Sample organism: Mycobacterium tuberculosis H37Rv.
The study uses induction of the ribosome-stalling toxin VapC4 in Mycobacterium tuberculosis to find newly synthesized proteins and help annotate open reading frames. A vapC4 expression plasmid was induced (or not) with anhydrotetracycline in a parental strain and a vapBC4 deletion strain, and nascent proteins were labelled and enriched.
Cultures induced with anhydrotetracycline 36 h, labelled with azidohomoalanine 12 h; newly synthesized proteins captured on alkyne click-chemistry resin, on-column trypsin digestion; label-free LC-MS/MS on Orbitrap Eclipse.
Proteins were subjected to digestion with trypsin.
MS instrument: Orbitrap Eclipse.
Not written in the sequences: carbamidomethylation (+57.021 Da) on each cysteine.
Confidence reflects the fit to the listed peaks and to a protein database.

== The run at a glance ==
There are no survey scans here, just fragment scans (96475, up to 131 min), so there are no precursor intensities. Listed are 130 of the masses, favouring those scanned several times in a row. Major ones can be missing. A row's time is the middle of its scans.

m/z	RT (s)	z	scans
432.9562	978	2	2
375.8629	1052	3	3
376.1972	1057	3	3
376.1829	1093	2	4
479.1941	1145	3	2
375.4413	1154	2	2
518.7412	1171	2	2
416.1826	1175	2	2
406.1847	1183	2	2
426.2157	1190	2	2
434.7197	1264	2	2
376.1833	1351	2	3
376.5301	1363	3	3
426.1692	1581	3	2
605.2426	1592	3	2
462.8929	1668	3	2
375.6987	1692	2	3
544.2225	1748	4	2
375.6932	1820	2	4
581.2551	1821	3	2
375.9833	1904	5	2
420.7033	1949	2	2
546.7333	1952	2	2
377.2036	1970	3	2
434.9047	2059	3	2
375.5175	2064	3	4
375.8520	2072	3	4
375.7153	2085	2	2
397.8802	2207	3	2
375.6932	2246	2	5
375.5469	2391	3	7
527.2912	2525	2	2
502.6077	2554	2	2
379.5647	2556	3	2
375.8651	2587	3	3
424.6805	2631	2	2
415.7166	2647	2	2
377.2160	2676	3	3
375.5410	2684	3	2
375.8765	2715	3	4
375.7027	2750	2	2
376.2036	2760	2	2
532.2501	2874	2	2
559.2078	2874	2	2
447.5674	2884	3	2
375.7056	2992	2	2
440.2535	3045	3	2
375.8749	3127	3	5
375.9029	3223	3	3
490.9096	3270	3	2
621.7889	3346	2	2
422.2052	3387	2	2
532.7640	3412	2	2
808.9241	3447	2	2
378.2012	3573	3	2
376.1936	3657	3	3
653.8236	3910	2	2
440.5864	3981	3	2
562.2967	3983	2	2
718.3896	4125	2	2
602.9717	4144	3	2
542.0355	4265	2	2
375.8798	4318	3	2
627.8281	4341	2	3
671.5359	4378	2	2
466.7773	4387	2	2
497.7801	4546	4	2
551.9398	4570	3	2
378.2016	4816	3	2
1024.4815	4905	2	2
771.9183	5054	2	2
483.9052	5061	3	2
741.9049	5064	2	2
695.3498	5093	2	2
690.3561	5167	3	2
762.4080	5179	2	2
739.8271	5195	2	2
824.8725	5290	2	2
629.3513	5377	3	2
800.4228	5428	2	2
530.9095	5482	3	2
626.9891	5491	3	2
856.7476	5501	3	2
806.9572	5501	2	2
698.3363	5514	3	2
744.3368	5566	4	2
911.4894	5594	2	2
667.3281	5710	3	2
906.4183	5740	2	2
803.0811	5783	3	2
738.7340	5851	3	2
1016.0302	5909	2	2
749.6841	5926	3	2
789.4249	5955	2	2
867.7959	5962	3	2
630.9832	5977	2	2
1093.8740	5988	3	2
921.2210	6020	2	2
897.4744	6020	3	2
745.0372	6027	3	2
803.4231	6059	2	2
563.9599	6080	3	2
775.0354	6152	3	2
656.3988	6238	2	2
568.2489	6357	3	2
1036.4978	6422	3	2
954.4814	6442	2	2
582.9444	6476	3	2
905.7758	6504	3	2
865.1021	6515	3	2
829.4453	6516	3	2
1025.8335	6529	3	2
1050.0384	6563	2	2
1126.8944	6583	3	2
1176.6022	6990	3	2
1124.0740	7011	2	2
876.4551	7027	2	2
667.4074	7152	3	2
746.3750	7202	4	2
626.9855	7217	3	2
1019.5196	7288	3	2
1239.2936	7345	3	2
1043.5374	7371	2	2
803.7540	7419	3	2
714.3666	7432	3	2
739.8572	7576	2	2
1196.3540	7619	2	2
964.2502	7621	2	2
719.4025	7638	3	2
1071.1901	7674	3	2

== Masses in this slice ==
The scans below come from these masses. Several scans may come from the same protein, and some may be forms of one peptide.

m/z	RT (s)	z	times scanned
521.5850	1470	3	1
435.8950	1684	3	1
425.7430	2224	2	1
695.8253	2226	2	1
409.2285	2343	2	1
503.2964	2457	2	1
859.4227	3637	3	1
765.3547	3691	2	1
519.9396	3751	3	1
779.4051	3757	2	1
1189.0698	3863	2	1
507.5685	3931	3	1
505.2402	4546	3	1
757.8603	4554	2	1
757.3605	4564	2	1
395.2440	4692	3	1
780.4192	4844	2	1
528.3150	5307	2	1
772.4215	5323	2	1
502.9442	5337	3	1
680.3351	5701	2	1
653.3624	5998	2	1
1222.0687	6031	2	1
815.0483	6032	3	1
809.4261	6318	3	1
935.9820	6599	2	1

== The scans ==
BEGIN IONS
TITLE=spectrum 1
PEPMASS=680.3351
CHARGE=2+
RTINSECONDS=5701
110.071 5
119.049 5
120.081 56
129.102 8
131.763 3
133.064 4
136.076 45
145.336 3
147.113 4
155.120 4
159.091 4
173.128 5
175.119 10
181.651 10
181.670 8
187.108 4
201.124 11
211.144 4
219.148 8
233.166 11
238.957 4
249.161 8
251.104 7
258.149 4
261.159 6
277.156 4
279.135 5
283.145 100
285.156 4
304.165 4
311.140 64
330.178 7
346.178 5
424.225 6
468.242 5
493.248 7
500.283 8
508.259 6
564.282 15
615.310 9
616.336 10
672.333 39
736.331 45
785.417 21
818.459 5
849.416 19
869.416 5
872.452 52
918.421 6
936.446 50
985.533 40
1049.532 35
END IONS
Sequences that fit: {"FYLSLGDELM[+15.9949]R": "firm"}
From: Protein translocase subunit SecA 1 (secA1, P9WGP5)
Ions assigned: [(120.081, "Imm-F"), (136.076, "Imm-Y"), (173.128, "int(LS-CO)"), (175.119, "y1"), (201.124, "int(LS)"), (249.161, "int(YL-CO)"), (277.156, "int(YL)"), (283.145, "a2"), (311.140, "b2"), (424.225, "b3"), (493.248, "b4-H2O"), (500.283, "y4-CH4SO"), (564.282, "y4"), (615.310, "y5-CH4SO"), (672.333, "y6-CH4SO"), (736.331, "y6"), (785.417, "y7-CH4SO"), (849.416, "y7"), (872.452, "y8-CH4SO"), (936.446, "y8"), (985.533, "y9-CH4SO"), (1049.532, "y9")]

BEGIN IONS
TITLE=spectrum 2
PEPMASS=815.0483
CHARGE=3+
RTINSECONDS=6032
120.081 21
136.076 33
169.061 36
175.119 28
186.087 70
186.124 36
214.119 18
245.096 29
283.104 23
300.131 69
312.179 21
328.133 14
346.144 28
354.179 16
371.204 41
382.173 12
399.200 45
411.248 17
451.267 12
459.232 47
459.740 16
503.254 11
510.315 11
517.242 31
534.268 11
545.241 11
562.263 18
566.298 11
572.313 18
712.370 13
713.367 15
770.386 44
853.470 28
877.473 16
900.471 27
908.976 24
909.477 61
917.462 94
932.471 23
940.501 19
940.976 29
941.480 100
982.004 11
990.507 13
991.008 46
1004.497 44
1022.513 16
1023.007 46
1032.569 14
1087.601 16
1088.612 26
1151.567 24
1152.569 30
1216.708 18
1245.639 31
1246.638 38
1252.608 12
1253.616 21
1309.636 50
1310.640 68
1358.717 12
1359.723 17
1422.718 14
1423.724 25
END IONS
Sequences that fit: {"VAYNADITYGTNNEFGFDYLR": "good"}
From: Protein translocase subunit SecA 1 (secA1, P9WGP5)
Ions assigned: [(120.081, "Imm-F"), (136.076, "Imm-Y"), (175.119, "y1"), (451.267, "y3"), (459.232, "y7++"), (566.298, "y4"), (713.367, "y5"), (770.386, "y6"), (917.462, "y7")]
Apparently also in the isolation window: GQNVYPM[+15.9949]TLLGTFSPYM[+15.9949]VVHR (3+), giving b2 186.087, b3 300.131, y2 312.179, b4 399.200, y3 411.248, y4 510.315, b5 562.263, y8 1004.497, y9 1151.567, y11 1309.636

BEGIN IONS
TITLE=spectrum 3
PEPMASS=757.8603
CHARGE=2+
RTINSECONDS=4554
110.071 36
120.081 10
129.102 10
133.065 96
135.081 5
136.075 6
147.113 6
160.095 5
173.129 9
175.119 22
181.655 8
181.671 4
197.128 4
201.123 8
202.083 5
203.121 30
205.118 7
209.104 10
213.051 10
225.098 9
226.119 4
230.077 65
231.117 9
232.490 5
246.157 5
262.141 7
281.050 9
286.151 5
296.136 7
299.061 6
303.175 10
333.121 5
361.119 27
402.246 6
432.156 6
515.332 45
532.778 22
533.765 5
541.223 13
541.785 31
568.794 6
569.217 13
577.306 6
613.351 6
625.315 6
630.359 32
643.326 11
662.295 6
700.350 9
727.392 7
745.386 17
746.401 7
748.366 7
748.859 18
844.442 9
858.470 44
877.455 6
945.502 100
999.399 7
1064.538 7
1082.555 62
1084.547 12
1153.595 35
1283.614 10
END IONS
Sequences that fit: {"DNMAHSLDDLVQR picked at isotope +1": "firm"}
From: Protein translocase subunit SecA 1 (secA1, P9WGP5)
Ions assigned: [(110.071, "Imm-H"), (173.129, "int(SL-CO)"), (175.119, "y1"), (201.123, "int(SL)"), (202.083, "a2"), (209.104, "int(AH)"), (213.051, "b2-NH3"), (225.098, "int(HS)"), (230.077, "b2"), (286.151, "y2-NH3"), (296.136, "int(AHS)"), (303.175, "y2"), (333.121, "a3"), (361.119, "b3"), (402.246, "y3"), (432.156, "b4"), (515.332, "y4"), (532.778, "y9-H2O++"), (541.223, "a5"), (541.785, "y9++"), (568.794, "y10-NH3++"), (569.217, "b5"), (577.306, "y10++"), (630.359, "y5"), (745.386, "y6"), (858.470, "y7"), (945.502, "y8"), (1082.555, "y9"), (1153.595, "y10")]

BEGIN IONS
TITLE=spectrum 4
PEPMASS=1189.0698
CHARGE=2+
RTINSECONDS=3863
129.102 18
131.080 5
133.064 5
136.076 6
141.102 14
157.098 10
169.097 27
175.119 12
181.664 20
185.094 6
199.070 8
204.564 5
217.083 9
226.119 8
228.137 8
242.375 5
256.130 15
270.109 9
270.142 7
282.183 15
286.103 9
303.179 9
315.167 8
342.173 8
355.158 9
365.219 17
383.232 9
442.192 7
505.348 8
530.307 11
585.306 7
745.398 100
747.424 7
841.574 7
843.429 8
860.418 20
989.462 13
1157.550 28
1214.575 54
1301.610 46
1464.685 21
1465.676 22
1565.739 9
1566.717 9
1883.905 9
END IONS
Sequences that fit: {"GVASESPALTYSGPAEDGSAQVQR": "firm"}
From: Protein translocase subunit SecA 1 (secA1, P9WGP5)
Ions assigned: [(129.102, "a2"), (136.076, "Imm-Y"), (141.102, "int(PA-CO)"), (157.098, "b2"), (169.097, "int(PA)"), (175.119, "y1"), (185.094, "int(SP)"), (199.070, "int(SE-H2O)"), (217.083, "int(SE)"), (226.119, "int(GPA)"), (228.137, "b3"), (256.130, "int(SPA)"), (282.183, "int(PAL)"), (303.179, "y2"), (315.167, "b4"), (383.232, "int(PALT)"), (530.307, "y4"), (745.398, "y7"), (860.418, "y8"), (989.462, "y9"), (1157.550, "y11"), (1214.575, "y12"), (1301.610, "y13"), (1464.685, "y14"), (1565.739, "y15")]

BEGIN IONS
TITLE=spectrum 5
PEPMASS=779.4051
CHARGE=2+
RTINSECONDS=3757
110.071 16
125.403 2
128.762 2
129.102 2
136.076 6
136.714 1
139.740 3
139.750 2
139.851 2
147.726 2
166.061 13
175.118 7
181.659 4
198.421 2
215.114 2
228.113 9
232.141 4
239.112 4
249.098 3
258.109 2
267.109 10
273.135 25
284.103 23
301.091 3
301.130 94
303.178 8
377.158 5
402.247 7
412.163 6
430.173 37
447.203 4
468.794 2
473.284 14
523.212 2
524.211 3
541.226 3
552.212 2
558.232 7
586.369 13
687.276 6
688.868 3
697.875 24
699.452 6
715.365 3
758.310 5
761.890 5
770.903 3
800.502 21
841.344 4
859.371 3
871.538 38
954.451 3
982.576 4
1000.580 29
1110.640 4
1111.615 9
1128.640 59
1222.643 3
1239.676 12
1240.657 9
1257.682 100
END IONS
Sequences that fit: {"YHEQEATIIAVAGR": "firm"}
From: Protein translocase subunit SecA 1 (secA1, P9WGP5)
Ions assigned: [(110.071, "Imm-H"), (136.076, "Imm-Y"), (175.118, "y1"), (215.114, "y2-NH3"), (232.141, "y2"), (239.112, "int(HE-CO)"), (249.098, "int(HE-H2O)"), (258.109, "int(EQ)"), (267.109, "int(HE)"), (273.135, "a2"), (301.130, "b2"), (303.178, "y3"), (402.247, "y4"), (412.163, "b3-H2O"), (430.173, "b3"), (473.284, "y5"), (524.211, "int(HEQE)"), (558.232, "b4"), (586.369, "y6"), (687.276, "b5"), (688.868, "y13-H2O++"), (697.875, "y13++"), (699.452, "y7"), (758.310, "b6"), (800.502, "y8"), (841.344, "b7-H2O"), (871.538, "y9"), (982.576, "y10-H2O"), (1000.580, "y10"), (1111.615, "y11-NH3"), (1128.640, "y11"), (1239.676, "y12-H2O"), (1240.657, "y12-NH3"), (1257.682, "y12")]

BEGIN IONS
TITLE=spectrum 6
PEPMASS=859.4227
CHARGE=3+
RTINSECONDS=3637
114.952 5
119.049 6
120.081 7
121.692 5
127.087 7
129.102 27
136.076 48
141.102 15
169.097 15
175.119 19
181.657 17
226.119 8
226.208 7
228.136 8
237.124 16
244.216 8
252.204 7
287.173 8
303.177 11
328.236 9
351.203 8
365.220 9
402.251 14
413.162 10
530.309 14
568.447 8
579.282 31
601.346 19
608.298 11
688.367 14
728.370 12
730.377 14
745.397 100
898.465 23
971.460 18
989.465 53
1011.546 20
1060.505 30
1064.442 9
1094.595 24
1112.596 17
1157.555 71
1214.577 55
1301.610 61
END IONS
Compared with scan 4, the neutral mass is about 199.12 Da heavier. The peaks in common include scan 4's y1, y2, y4, y7, y9, y11, y12 and y13.
Sequences that fit: {"AKGVASESPALTYSGPAEDGSAQVQR": "firm"}
From: Protein translocase subunit SecA 1 (secA1, P9WGP5)
Ions assigned: [(120.081, "b3-H2O++"), (136.076, "Imm-Y"), (141.102, "int(PA-CO)"), (169.097, "int(PA)"), (175.119, "y1"), (226.119, "int(GPA)"), (228.136, "int(QV)"), (303.177, "y2"), (402.251, "y3"), (530.309, "y4"), (579.282, "y11++"), (601.346, "y5"), (688.367, "y6"), (728.370, "y7-NH3"), (730.377, "b8"), (745.397, "y7"), (898.465, "b10"), (971.460, "y9-H2O"), (989.465, "y9"), (1011.546, "b11"), (1060.505, "y10"), (1094.595, "b12-H2O"), (1112.596, "b12"), (1157.555, "y11"), (1214.577, "y12"), (1301.610, "y13")]

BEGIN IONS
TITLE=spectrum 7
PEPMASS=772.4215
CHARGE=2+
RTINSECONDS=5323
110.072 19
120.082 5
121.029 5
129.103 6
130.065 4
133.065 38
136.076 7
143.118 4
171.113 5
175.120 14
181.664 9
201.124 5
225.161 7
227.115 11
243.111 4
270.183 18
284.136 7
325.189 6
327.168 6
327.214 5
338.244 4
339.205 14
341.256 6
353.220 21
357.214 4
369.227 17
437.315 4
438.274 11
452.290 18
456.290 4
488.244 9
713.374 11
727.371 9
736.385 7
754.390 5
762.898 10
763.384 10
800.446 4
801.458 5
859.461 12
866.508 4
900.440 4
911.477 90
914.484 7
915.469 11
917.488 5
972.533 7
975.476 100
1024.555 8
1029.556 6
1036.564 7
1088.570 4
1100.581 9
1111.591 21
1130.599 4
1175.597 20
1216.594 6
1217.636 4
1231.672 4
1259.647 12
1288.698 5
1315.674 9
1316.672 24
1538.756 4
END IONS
Sequences that fit: {"LGVVSIPTNM[+15.9949]PMIR": "tentative", "LGVVSIPTNMPM[+15.9949]IR": "speculative"}
These differ only in where the modification sits.
From: Protein translocase subunit SecA 1 (secA1, P9WGP5)
Ions assigned (top candidate): [(143.118, "a2"), (171.113, "b2"), (175.120, "y1"), (270.183, "b3"), (438.274, "b5-H2O"), (456.290, "b5"), (488.244, "y8++"), (911.477, "y8-CH4SO"), (975.476, "y8"), (1088.570, "y9"), (1175.597, "y10")]

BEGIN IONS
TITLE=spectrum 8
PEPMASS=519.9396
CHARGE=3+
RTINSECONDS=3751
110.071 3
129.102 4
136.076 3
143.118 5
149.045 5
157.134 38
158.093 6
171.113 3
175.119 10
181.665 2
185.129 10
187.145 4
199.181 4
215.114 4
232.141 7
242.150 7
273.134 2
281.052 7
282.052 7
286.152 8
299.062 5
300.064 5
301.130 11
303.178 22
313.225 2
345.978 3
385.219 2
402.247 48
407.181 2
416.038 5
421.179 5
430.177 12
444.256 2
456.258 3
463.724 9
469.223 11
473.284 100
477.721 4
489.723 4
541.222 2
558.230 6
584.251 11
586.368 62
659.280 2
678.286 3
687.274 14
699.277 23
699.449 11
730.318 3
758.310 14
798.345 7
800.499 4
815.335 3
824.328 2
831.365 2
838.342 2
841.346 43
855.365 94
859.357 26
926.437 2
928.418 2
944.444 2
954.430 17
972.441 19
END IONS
The same neutral mass as scan 5, at another charge and at about the same time. The peaks in common include that scan's y1, y2, y3, y4, y5, y6, y7 and y8.
Sequences that fit: {"YHEQEATIIAVAGR": "firm"}
From: Protein translocase subunit SecA 1 (secA1, P9WGP5)
Ions assigned: [(110.071, "Imm-H"), (136.076, "Imm-Y"), (143.118, "int(AV-CO)"), (158.093, "y1-NH3"), (171.113, "int(AV)"), (175.119, "y1"), (215.114, "y2-NH3"), (232.141, "y2"), (273.134, "a2"), (286.152, "y3-NH3"), (301.130, "b2"), (303.178, "y3"), (385.219, "y4-NH3"), (402.247, "y4"), (421.179, "b7-H2O++"), (430.177, "b3"), (456.258, "y5-NH3"), (473.284, "y5"), (477.721, "b8-H2O++"), (558.230, "b4"), (586.368, "y6"), (659.280, "a5"), (687.274, "b5"), (699.449, "y7"), (730.318, "a6"), (758.310, "b6"), (800.499, "y8"), (831.365, "a7"), (841.346, "b7-H2O"), (859.357, "b7"), (944.444, "a8"), (954.430, "b8-H2O"), (972.441, "b8")]
Apparently also in the isolation window: AIGVDDYMR (2+), giving b2 185.129, b3 242.150, y3 469.223, y4 584.251, y5 699.277, y6 798.345, y7 855.365

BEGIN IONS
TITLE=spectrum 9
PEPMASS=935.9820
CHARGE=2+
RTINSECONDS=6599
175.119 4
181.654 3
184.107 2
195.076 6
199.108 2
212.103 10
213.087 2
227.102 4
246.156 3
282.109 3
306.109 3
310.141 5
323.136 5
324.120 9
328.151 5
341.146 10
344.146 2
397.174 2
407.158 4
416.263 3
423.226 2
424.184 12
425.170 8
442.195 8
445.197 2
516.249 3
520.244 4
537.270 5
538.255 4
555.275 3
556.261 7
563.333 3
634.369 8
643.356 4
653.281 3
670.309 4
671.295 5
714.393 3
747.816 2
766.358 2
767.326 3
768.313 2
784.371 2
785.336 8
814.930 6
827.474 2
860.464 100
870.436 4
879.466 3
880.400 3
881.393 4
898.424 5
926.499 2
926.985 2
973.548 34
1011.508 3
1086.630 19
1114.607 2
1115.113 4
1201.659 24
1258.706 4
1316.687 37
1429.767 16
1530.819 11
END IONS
Sequences that fit: {"NPETLDDLLPEAFAVAR": "firm"}
From: Protein translocase subunit SecA 1 (secA1, P9WGP5)
Ions assigned: [(175.119, "y1"), (184.107, "a2"), (195.076, "b2-NH3"), (199.108, "int(PE-CO)"), (212.103, "b2"), (227.102, "int(PE)"), (246.156, "y2"), (310.141, "int(PET-H2O)"), (323.136, "b3-H2O"), (324.120, "b3-NH3"), (328.151, "int(PET)"), (341.146, "b3"), (344.146, "int(LDD)"), (416.263, "y4"), (424.184, "b4-H2O"), (425.170, "b4-NH3"), (442.195, "b4"), (516.249, "int(PEAFA)"), (537.270, "b5-H2O"), (538.255, "b5-NH3"), (555.275, "b5"), (556.261, "int(PETLD)"), (563.333, "y5"), (634.369, "y6"), (653.281, "b6-NH3"), (670.309, "b6"), (767.326, "b7-H2O"), (768.313, "b7-NH3"), (785.336, "b7"), (860.464, "y8"), (880.400, "b8-H2O"), (881.393, "b8-NH3"), (898.424, "b8"), (926.985, "p-H2O++"), (973.548, "y9"), (1011.508, "b9"), (1086.630, "y10"), (1201.659, "y11"), (1316.687, "y12"), (1429.767, "y13"), (1530.819, "y14")]

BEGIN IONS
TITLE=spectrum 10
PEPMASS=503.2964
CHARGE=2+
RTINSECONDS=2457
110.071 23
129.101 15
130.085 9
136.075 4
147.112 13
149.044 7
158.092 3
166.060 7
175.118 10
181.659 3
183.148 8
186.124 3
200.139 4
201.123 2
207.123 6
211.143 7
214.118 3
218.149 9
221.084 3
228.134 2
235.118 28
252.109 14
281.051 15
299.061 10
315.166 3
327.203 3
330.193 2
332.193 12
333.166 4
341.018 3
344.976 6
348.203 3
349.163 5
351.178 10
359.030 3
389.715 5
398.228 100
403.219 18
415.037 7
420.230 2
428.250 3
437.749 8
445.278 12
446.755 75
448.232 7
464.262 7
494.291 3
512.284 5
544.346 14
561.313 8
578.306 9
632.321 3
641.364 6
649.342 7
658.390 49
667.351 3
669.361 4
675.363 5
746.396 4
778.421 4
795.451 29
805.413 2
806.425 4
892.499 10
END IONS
Sequences that fit: {"IPHNVLNAK": "firm"}
From: Protein translocase subunit SecA 1 (secA1, P9WGP5)
Ions assigned: [(110.071, "Imm-H"), (129.101, "y1-H2O"), (130.085, "y1-NH3"), (147.112, "y1"), (183.148, "a2"), (186.124, "int(NV-CO)"), (200.139, "y2-H2O"), (201.123, "y2-NH3"), (207.123, "int(PH-CO)"), (211.143, "b2"), (214.118, "int(NV)"), (218.149, "y2"), (228.134, "int(LN)"), (235.118, "int(PH)"), (252.109, "int(HN)"), (315.166, "y3-NH3"), (327.203, "int(NVL)"), (330.193, "b3-H2O"), (332.193, "y3"), (348.203, "b3"), (349.163, "int(PHN)"), (351.178, "int(HNV)"), (389.715, "y7-NH3++"), (398.228, "y7++"), (428.250, "y4-NH3"), (445.278, "y4"), (446.755, "y8++"), (448.232, "int(PHNV)"), (464.262, "int(HNVL)"), (494.291, "p-H2O++"), (544.346, "y5"), (561.313, "b5"), (641.364, "y6-NH3"), (658.390, "y6"), (778.421, "y7-NH3"), (795.451, "y7"), (892.499, "y8")]

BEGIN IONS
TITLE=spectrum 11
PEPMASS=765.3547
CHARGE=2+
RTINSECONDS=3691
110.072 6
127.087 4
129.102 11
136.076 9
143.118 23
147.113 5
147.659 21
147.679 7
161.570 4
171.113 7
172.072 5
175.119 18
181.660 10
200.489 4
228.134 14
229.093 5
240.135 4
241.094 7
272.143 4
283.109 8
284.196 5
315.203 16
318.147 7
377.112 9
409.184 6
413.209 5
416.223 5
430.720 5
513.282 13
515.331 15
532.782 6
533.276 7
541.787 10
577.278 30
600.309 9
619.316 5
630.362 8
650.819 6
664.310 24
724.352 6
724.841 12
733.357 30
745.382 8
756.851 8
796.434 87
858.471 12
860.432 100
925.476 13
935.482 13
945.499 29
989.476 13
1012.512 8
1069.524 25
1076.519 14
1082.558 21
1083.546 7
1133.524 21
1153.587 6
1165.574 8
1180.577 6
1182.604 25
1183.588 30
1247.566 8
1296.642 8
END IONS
Sequences that fit: {"DNM[+15.9949]AHSLDDLVQR": "firm"}
From: Protein translocase subunit SecA 1 (secA1, P9WGP5)
Ions assigned: [(110.072, "Imm-H"), (175.119, "y1"), (377.112, "b3"), (515.331, "y4"), (532.782, "y9-H2O++"), (541.787, "y9++"), (630.362, "y5"), (650.819, "y11++"), (733.357, "p-CH4SO++"), (745.382, "y6"), (858.471, "y7"), (945.499, "y8"), (1082.558, "y9"), (1153.587, "y10")]
Apparently also in the isolation window: GILNGSEPVSPASM[+15.9949]R (2+), giving b2 171.113, b3 284.196, y3 409.184, y5 577.278, y6 664.310, y8 860.432, y9 989.476, y11 1133.524, y12 1247.566

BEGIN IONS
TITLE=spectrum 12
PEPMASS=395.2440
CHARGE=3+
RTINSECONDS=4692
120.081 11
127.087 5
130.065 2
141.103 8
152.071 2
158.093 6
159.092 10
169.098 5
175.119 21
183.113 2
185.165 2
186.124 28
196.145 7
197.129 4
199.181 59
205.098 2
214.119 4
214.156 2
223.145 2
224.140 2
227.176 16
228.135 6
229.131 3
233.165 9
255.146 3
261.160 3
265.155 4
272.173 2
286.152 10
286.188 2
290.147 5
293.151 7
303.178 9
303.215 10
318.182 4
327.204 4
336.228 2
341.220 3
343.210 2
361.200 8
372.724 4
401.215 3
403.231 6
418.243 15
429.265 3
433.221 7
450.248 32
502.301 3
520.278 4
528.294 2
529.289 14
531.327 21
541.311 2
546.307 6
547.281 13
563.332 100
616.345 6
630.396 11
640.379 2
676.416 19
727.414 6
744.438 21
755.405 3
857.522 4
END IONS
Sequences that fit: {"NVLLNVIDRK": "firm"}
From: Protein translocase subunit SecA 1 (secA1, P9WGP5)
Ions assigned: [(186.124, "a2"), (214.119, "b2"), (286.188, "y2-NH3"), (303.215, "y2"), (327.204, "b3"), (341.220, "int(LLN)"), (372.724, "y6++"), (401.215, "y3-NH3"), (418.243, "y3"), (429.265, "y7++"), (531.327, "y4"), (630.396, "y5"), (727.414, "y6-NH3"), (744.438, "y6"), (857.522, "y7")]
Apparently also in the isolation window: IILFGAR (2+), giving y1 175.119, b2 227.176, y3 303.178, y4 450.248, y5 563.332, y6 676.416

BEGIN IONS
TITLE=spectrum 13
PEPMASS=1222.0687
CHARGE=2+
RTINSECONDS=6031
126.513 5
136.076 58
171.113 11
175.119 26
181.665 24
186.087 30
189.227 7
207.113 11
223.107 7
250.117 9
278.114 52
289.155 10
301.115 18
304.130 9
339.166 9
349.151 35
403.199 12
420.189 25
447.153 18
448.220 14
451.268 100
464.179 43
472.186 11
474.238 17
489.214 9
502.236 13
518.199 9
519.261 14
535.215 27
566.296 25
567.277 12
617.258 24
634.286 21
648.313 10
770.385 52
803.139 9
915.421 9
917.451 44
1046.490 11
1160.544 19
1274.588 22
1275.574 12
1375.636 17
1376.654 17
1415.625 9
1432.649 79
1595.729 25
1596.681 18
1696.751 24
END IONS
The same neutral mass as scan 2, in a different charge state and at about the same time. Shared peaks include that scan's y1, y3, y4, y6 and y7.
Sequences that fit: {"VAYNADITYGTNNEFGFDYLR": "firm"}
From: Protein translocase subunit SecA 1 (secA1, P9WGP5)
Ions assigned: [(136.076, "Imm-Y"), (171.113, "b2"), (175.119, "y1"), (186.087, "int(NA)"), (278.114, "int(YN)"), (301.115, "int(NAD)"), (349.151, "int(AYN)"), (420.189, "int(AYNA)"), (448.220, "b4"), (451.268, "y3"), (464.179, "int(YNAD)"), (502.236, "b5-NH3"), (519.261, "b5"), (566.296, "y4"), (617.258, "b6-NH3"), (634.286, "b6"), (770.385, "y6"), (917.451, "y7"), (1046.490, "y8"), (1160.544, "y9"), (1274.588, "y10"), (1375.636, "y11"), (1415.625, "y12-NH3"), (1432.649, "y12"), (1595.729, "y13"), (1696.751, "y14")]

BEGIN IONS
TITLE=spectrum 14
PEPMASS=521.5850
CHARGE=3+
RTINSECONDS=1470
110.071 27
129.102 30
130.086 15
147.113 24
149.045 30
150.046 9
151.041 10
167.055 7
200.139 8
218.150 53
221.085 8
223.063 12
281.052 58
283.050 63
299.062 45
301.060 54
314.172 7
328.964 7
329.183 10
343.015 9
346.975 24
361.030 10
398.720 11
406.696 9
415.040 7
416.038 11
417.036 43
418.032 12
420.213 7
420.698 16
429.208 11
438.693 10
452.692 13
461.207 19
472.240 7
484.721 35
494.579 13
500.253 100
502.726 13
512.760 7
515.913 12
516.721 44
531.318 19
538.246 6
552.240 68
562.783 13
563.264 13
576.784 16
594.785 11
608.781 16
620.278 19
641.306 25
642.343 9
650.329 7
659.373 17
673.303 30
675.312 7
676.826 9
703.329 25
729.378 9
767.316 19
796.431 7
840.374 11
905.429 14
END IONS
Sequences that fit: {"RYNEGM[+15.9949]HQAIEAK": "firm"}
From: Protein translocase subunit SecA 1 (secA1, P9WGP5)
Ions assigned: [(110.071, "Imm-H"), (129.102, "y1-H2O"), (130.086, "y1-NH3"), (147.113, "y1"), (200.139, "y2-H2O"), (218.150, "y2"), (314.172, "int(AIE)"), (329.183, "y3-H2O"), (398.720, "y7++"), (452.692, "b7++"), (472.240, "y8++"), (500.253, "p-CH4SO+++"), (515.913, "p-NH3+++"), (516.721, "b8++"), (531.318, "y5"), (552.240, "b9++"), (563.264, "b4"), (608.781, "b10++"), (620.278, "b5"), (642.343, "y6-NH3"), (659.373, "y6"), (673.303, "b11++"), (767.316, "b6"), (796.431, "y7"), (840.374, "b7-CH4SO")]

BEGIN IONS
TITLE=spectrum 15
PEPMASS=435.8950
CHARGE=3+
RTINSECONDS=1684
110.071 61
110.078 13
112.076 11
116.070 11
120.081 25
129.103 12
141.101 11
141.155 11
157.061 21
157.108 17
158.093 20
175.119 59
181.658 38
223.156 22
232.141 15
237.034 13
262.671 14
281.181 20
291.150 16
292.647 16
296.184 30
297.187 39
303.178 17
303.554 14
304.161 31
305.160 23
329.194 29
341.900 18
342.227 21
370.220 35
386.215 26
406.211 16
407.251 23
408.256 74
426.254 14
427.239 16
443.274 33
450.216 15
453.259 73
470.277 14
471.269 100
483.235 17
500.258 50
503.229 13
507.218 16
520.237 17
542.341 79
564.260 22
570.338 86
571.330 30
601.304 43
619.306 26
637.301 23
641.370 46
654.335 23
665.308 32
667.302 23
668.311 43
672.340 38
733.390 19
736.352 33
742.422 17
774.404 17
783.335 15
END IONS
Sequences that fit: {"RGGVTVATNM[+15.9949]AGR": "firm"}
From: Protein translocase subunit SecA 1 (secA1, P9WGP5)
Ions assigned: [(157.108, "y1-H2O"), (158.093, "y1-NH3"), (175.119, "y1"), (232.141, "y2"), (303.178, "y3"), (342.227, "a4"), (370.220, "b4"), (386.215, "y4-CH4SO"), (443.274, "a5"), (450.216, "y4"), (453.259, "b5-H2O"), (471.269, "b5"), (500.258, "y5-CH4SO"), (542.341, "a6"), (564.260, "y5"), (570.338, "b6"), (601.304, "y6-CH4SO"), (641.370, "b7"), (665.308, "y6"), (672.340, "y7-CH4SO"), (742.422, "b8")]

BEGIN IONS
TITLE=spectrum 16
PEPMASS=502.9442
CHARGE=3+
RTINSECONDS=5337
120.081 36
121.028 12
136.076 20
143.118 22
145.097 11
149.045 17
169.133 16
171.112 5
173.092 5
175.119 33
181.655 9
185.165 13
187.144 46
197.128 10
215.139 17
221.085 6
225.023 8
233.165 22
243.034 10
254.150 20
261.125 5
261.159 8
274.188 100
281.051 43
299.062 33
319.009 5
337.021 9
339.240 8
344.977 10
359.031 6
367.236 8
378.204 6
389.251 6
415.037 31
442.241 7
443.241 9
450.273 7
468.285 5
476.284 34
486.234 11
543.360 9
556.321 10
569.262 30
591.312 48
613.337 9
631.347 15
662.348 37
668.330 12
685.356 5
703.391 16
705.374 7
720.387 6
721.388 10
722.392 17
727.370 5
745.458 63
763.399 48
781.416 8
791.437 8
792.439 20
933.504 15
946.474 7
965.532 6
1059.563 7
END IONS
Sequences that fit: {"TLYPVGITADSLTR": "firm"}
From: Protein translocase subunit SecA 1 (secA1, P9WGP5)
Ions assigned: [(136.076, "Imm-Y"), (175.119, "y1"), (187.144, "a2"), (197.128, "b2-H2O"), (215.139, "b2"), (254.150, "int(PVG)"), (367.236, "int(PVGI)"), (378.204, "b3"), (389.251, "y3"), (468.285, "int(PVGIT)"), (476.284, "y4"), (591.312, "y5"), (613.337, "b6-H2O"), (631.347, "b6"), (662.348, "y6"), (703.391, "y13++"), (763.399, "y7"), (933.504, "y9")]

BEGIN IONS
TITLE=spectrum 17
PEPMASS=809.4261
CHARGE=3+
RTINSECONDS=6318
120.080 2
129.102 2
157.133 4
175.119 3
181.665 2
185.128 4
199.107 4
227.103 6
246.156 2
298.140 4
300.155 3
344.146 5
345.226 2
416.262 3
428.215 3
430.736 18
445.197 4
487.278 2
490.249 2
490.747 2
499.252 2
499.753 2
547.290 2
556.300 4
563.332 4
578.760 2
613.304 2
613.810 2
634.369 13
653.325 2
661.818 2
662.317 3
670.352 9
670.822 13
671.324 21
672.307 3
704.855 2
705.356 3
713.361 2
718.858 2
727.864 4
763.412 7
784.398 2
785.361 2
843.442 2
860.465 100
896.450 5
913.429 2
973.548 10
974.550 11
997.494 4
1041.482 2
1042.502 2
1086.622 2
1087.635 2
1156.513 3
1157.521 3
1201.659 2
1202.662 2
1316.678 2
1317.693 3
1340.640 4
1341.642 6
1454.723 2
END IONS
Relative to scan 9, this peptide measures about 555.31 Da heavier. Shared peaks include that scan's y4, y5, y6, y8, y9, y10, y11 and y12. Moved by the same mass: scan 9's b3 to 896.450 (b8 here), b4 to 997.494 (b9 here), b7 to 1340.640 (b12 here).
Sequences that fit: {"LADQKNPETLDDLLPEAFAVAR": "firm"}
From: Protein translocase subunit SecA 1 (secA1, P9WGP5)
Ions assigned: [(120.080, "Imm-F"), (157.133, "a2"), (175.119, "y1"), (185.128, "b2"), (199.107, "int(PE-CO)"), (227.103, "int(PE)"), (246.156, "y2"), (298.140, "int(PEA)"), (300.155, "b3"), (344.146, "int(LDD)"), (345.226, "y3"), (416.262, "y4"), (428.215, "b4"), (430.736, "y8++"), (445.197, "int(TLDD)"), (487.278, "y9++"), (490.249, "b9-H2O++"), (499.252, "b9++"), (499.753, "b9++ isotope"), (563.332, "y5"), (613.304, "b11++"), (613.810, "b11++ isotope"), (634.369, "y6"), (653.325, "b6-NH3"), (661.818, "b12-H2O++"), (670.352, "b6"), (670.822, "b12++"), (671.324, "b12++ isotope"), (718.858, "b13-NH3++"), (763.412, "y7"), (843.442, "y8-NH3"), (860.465, "y8"), (896.450, "b8"), (973.548, "y9"), (974.550, "y9 isotope"), (997.494, "b9"), (1086.622, "y10"), (1201.659, "y11"), (1202.662, "y11 isotope"), (1316.678, "y12"), (1317.693, "y12 isotope"), (1340.640, "b12"), (1341.642, "b12 isotope")]

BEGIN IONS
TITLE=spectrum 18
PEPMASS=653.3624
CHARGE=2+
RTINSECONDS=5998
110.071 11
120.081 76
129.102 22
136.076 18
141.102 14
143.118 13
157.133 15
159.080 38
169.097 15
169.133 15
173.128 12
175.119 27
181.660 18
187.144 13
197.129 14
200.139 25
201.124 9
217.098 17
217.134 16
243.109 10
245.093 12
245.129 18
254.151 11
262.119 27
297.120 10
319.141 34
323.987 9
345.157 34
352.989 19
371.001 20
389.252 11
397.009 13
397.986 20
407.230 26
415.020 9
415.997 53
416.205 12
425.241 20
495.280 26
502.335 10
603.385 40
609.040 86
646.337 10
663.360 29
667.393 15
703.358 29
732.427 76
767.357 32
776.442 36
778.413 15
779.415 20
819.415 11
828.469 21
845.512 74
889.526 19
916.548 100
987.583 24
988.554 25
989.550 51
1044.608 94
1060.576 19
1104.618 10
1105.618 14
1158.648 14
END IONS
Sequences that fit: {"FNGAALETLLTR": "firm"}
From: Protein translocase subunit SecA 1 (secA1, P9WGP5)
Ions assigned: [(120.081, "Imm-F"), (175.119, "y1"), (243.109, "int(NGA)"), (245.093, "b2-NH3"), (262.119, "b2"), (319.141, "b3"), (389.252, "y3"), (502.335, "y4"), (603.385, "y5"), (732.427, "y6"), (845.512, "y7"), (916.548, "y8"), (987.583, "y9"), (1044.608, "y10"), (1158.648, "y11")]

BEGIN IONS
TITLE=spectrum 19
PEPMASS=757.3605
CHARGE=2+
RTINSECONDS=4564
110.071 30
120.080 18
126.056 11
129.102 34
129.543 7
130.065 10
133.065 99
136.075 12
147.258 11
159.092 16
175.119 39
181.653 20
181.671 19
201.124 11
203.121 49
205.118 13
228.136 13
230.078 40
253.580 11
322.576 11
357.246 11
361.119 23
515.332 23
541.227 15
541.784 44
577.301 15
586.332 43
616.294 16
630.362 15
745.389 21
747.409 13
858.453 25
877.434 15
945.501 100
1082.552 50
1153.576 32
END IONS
Compared with scan 11, the neutral mass is about 15.99 Da lighter. Shared peaks include scan 11's y1, y4, y5, y6, y7, y8, y9 and y9++. Moved by the same mass: scan 11's b3 to 361.119.
Sequences that fit: {"DNMAHSLDDLVQR": "firm"}
From: Protein translocase subunit SecA 1 (secA1, P9WGP5)
Ions assigned: [(110.071, "Imm-H"), (175.119, "y1"), (201.124, "int(SL)"), (228.136, "int(VQ)"), (230.078, "b2"), (361.119, "b3"), (515.332, "y4"), (541.784, "y9++"), (577.301, "y10++"), (630.362, "y5"), (745.389, "y6"), (858.453, "y7"), (945.501, "y8"), (1082.552, "y9")]

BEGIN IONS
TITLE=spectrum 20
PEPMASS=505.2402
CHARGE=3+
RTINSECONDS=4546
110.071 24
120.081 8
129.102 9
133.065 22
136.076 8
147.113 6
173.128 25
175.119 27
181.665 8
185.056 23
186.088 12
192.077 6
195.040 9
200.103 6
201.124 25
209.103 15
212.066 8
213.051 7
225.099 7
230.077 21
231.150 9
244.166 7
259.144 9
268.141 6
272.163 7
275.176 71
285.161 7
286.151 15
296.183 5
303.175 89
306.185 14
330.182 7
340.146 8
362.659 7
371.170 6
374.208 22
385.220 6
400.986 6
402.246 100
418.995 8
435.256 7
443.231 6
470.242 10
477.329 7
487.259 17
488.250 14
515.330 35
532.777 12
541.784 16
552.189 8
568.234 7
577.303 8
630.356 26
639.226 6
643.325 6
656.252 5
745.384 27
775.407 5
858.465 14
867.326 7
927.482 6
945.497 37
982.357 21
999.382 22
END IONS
The same neutral mass as scan 19, at another charge and at about the same time. Shared peaks include scan 19's y1, y4, y5, y6, y7, y8, y9++ and y10++.
Sequences that fit: {"DNMAHSLDDLVQR": "firm"}
From: Protein translocase subunit SecA 1 (secA1, P9WGP5)
Ions assigned: [(110.071, "Imm-H"), (173.128, "int(SL-CO)"), (175.119, "y1"), (201.124, "int(SL)"), (209.103, "int(AH)"), (212.066, "b2-H2O"), (213.051, "b2-NH3"), (225.099, "int(HS)"), (230.077, "b2"), (286.151, "y2-NH3"), (303.175, "y2"), (340.146, "int(MAH)"), (385.220, "y3-NH3"), (402.246, "y3"), (515.330, "y4"), (532.777, "y9-H2O++"), (541.784, "y9++"), (552.189, "b5-NH3"), (577.303, "y10++"), (630.356, "y5"), (656.252, "b6"), (745.384, "y6"), (858.465, "y7"), (867.326, "b8-NH3"), (927.482, "y8-H2O"), (945.497, "y8"), (982.357, "b9-NH3"), (999.382, "b9")]

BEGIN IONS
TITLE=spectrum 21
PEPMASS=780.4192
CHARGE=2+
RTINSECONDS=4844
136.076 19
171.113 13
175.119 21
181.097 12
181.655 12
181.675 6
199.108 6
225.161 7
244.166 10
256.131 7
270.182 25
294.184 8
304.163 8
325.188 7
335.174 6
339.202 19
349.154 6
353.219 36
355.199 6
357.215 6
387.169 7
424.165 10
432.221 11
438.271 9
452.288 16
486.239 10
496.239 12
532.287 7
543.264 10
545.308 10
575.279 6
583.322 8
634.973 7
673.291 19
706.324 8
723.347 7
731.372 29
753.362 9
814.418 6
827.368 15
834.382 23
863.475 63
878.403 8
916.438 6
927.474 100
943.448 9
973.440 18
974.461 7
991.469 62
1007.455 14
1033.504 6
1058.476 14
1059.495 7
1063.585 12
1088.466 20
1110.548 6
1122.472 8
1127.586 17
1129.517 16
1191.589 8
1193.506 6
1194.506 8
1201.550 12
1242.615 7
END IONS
Sequences that fit: {"LGVVSIPTNM[+15.9949]PM[+15.9949]IR": "good"}
From: Protein translocase subunit SecA 1 (secA1, P9WGP5)
Ions assigned: [(171.113, "b2"), (175.119, "y1"), (270.182, "b3"), (438.271, "b5-H2O"), (496.239, "y8++"), (532.287, "y4"), (927.474, "y8-CH4SO"), (991.469, "y8"), (1127.586, "y10-CH4SO"), (1191.589, "y10")]
Apparently also in the isolation window: MPSAVGYQPTLADEM[+15.9949]GELQER (3+), giving y2 304.163, b4 387.169, y3 432.221, b5 486.239, y4 545.308, b7 706.324, y6 731.372, b8 834.382, y7 878.403, y9 1122.472, y10 1193.506

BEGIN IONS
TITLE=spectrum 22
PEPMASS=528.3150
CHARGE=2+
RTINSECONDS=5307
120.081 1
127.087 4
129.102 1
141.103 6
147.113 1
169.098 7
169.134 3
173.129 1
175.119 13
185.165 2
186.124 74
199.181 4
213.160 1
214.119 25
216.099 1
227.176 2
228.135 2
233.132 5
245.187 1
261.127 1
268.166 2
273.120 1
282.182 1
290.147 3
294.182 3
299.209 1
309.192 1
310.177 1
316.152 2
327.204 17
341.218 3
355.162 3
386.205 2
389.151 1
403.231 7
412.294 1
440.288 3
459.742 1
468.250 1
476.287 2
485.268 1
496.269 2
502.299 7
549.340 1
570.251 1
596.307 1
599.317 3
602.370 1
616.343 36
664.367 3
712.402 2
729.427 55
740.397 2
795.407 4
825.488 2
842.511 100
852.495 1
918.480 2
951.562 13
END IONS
Compared with scan 12, this peptide measures about 128.09 Da lighter. Shared peaks include scan 12's b2 and b3. Shifted by that mass: that scan's y2 to 175.119 (y1 here), y3 to 290.147 (y2 here), y4 to 403.231 (y3 here), y5 to 502.299 (y4 here), y6 to 616.343 (y5 here).
Sequences that fit: {"NVLLNVIDR": "firm"}
From: Protein translocase subunit SecA 1 (secA1, P9WGP5)
Ions assigned: [(175.119, "y1"), (185.165, "int(VL-CO)"), (186.124, "a2"), (199.181, "int(LL-CO)"), (213.160, "int(VL)"), (214.119, "b2"), (227.176, "int(LL)"), (228.135, "int(LN)"), (273.120, "y2-NH3"), (290.147, "y2"), (299.209, "a3"), (309.192, "b3-H2O"), (310.177, "b3-NH3"), (327.204, "b3"), (341.218, "int(LLN)"), (386.205, "y3-NH3"), (403.231, "y3"), (412.294, "a4"), (440.288, "b4"), (485.268, "y4-NH3"), (502.299, "y4"), (599.317, "y5-NH3"), (616.343, "y5"), (712.402, "y6-NH3"), (729.427, "y6"), (825.488, "y7-NH3"), (842.511, "y7")]

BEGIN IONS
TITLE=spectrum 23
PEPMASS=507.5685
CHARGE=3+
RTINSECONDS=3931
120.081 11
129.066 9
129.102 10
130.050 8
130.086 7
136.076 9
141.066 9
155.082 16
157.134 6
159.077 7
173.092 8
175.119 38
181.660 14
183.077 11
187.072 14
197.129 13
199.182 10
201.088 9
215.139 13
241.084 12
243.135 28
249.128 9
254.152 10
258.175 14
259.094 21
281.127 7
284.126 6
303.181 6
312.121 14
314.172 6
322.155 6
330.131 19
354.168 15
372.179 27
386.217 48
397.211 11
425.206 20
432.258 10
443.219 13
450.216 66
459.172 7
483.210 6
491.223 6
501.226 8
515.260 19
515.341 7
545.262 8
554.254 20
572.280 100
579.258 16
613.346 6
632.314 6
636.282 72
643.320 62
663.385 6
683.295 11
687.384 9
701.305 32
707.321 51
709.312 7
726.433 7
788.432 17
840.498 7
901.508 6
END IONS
Sequences that fit: {"EAELEEIAGEGAM[+15.9949]R": "firm"}
From: Protein translocase subunit SecA 1 (secA1, P9WGP5)
Ions assigned: [(173.092, "a2"), (175.119, "y1"), (183.077, "b2-H2O"), (201.088, "b2"), (281.127, "y5-H2O++"), (312.121, "b3-H2O"), (314.172, "int(AEL)"), (322.155, "y2"), (330.131, "b3"), (354.168, "y7++"), (372.179, "int(ELE)"), (386.217, "y4-CH4SO"), (425.206, "b4-H2O"), (443.219, "b4"), (450.216, "y4"), (501.226, "int(ELEE)"), (515.260, "y5-CH4SO"), (554.254, "b5-H2O"), (572.280, "y6-CH4SO"), (579.258, "y5"), (636.282, "y6"), (643.320, "y7-CH4SO"), (683.295, "b6-H2O"), (701.305, "b6"), (707.321, "y7")]

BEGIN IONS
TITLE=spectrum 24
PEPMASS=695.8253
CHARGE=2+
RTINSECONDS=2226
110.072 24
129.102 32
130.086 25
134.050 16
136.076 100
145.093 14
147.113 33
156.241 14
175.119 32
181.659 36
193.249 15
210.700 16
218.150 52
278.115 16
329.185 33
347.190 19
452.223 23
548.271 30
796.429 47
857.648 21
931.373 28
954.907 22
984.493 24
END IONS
Compared with scan 14, the neutral mass is about 172.10 Da lighter. Recurring here: that scan's y1, y2 and y7.
Sequences that fit: {"YNEGMHQAIEAK": "firm"}
From: Protein translocase subunit SecA 1 (secA1, P9WGP5)
Ions assigned: [(110.072, "Imm-H"), (129.102, "y1-H2O"), (130.086, "y1-NH3"), (136.076, "Imm-Y"), (147.113, "y1"), (218.150, "y2"), (278.115, "b2"), (329.185, "y3-H2O"), (347.190, "y3"), (548.271, "y10-H2O++"), (796.429, "y7"), (931.373, "b8"), (984.493, "y9")]

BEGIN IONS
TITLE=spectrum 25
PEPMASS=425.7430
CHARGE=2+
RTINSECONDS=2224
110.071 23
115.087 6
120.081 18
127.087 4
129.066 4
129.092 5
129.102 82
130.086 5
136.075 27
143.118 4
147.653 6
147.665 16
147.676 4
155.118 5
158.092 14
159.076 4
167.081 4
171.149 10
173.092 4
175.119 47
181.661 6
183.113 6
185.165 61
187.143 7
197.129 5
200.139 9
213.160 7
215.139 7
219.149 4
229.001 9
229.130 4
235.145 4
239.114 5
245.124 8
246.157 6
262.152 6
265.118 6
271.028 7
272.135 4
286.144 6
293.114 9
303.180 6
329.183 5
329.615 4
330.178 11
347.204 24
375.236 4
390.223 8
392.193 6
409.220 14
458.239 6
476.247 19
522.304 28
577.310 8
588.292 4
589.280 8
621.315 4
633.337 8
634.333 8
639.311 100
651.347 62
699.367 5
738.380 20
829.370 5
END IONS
Sequences that fit: {"AKELFSR": "firm"}
From: Protein translocase subunit SecA 1 (secA1, P9WGP5)
Ions assigned: [(120.081, "Imm-F"), (158.092, "y1-NH3"), (175.119, "y1"), (183.113, "b2-NH3"), (200.139, "b2"), (245.124, "y2-NH3"), (262.152, "y2"), (329.183, "b3"), (330.178, "b6-NH3++"), (390.223, "y6++"), (392.193, "y3-NH3"), (409.220, "y3"), (522.304, "y4"), (633.337, "y5-H2O"), (651.347, "y5")]

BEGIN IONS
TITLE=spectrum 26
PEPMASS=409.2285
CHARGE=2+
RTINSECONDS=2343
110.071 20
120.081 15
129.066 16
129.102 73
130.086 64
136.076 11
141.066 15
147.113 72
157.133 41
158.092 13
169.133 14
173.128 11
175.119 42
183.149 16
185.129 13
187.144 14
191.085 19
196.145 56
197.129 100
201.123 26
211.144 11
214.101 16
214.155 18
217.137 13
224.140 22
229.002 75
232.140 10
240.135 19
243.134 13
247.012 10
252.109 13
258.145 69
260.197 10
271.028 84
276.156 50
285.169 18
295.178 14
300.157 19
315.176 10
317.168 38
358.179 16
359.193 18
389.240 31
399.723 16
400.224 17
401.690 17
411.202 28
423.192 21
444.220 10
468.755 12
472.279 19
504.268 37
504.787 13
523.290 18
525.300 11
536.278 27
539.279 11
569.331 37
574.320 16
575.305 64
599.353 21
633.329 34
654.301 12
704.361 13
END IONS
Sequences that fit: {"LAPLM[+15.9949]EK": "firm"}
From: Protein translocase subunit SecA 1 (secA1, P9WGP5)
Ions assigned: [(129.102, "y1-H2O"), (130.086, "y1-NH3"), (147.113, "y1"), (157.133, "a2"), (185.129, "b2"), (258.145, "y2-H2O"), (276.156, "y2"), (285.169, "y5-CH4SO++"), (317.168, "y5++"), (358.179, "int(PLM[+15.9949])"), (359.193, "y3-CH4SO"), (400.224, "p-H2O++"), (423.192, "y3"), (472.279, "y4-CH4SO"), (536.278, "y4"), (569.331, "y5-CH4SO"), (633.329, "y5"), (704.361, "y6")]

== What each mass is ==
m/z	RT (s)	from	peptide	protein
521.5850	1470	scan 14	RYNEGM[+15.9949]HQAIEAK	secA1
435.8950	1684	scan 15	RGGVTVATNM[+15.9949]AGR	secA1
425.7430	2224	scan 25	AKELFSR	secA1
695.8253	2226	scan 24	YNEGMHQAIEAK	secA1
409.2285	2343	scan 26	LAPLM[+15.9949]EK	secA1
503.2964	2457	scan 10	IPHNVLNAK	secA1
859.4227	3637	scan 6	AKGVASESPALTYSGPAEDGSAQVQR	secA1
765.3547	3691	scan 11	DNM[+15.9949]AHSLDDLVQR	secA1
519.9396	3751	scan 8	YHEQEATIIAVAGR	secA1
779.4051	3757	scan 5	YHEQEATIIAVAGR	secA1
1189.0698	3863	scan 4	GVASESPALTYSGPAEDGSAQVQR	secA1
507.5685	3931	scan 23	EAELEEIAGEGAM[+15.9949]R	secA1
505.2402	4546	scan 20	DNMAHSLDDLVQR	secA1
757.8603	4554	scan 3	DNMAHSLDDLVQR picked at isotope +1	secA1
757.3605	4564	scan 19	DNMAHSLDDLVQR	secA1
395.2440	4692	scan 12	NVLLNVIDRK	secA1
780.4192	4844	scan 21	LGVVSIPTNM[+15.9949]PM[+15.9949]IR	secA1
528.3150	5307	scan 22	NVLLNVIDR	secA1
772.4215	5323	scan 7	LGVVSIPTNM[+15.9949]PMIR (site uncertain)	secA1
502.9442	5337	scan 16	TLYPVGITADSLTR	secA1
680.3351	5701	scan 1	FYLSLGDELM[+15.9949]R	secA1
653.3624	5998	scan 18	FNGAALETLLTR	secA1
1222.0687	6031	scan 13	VAYNADITYGTNNEFGFDYLR	secA1
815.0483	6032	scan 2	VAYNADITYGTNNEFGFDYLR	secA1
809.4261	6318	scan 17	LADQKNPETLDDLLPEAFAVAR	secA1
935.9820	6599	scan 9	NPETLDDLLPEAFAVAR	secA1

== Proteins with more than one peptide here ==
- Scans 1, 2, 3, 4, 5, 6, 7, 8, 9, 10, 11, 12, 13, 14, 15, 16, 17, 18, 19, 20, 21, 22, 23, 24, 25 and 26: 20 peptides of Protein translocase subunit SecA 1 (secA1, P9WGP5). These scans cover residues 50-71, 167-200, 241-247, 297-303, 329-341, 388-401, 455-490, 582-592, 594-605, 707-720, 751-764, 769-778 and 883-908 of its 949 residues.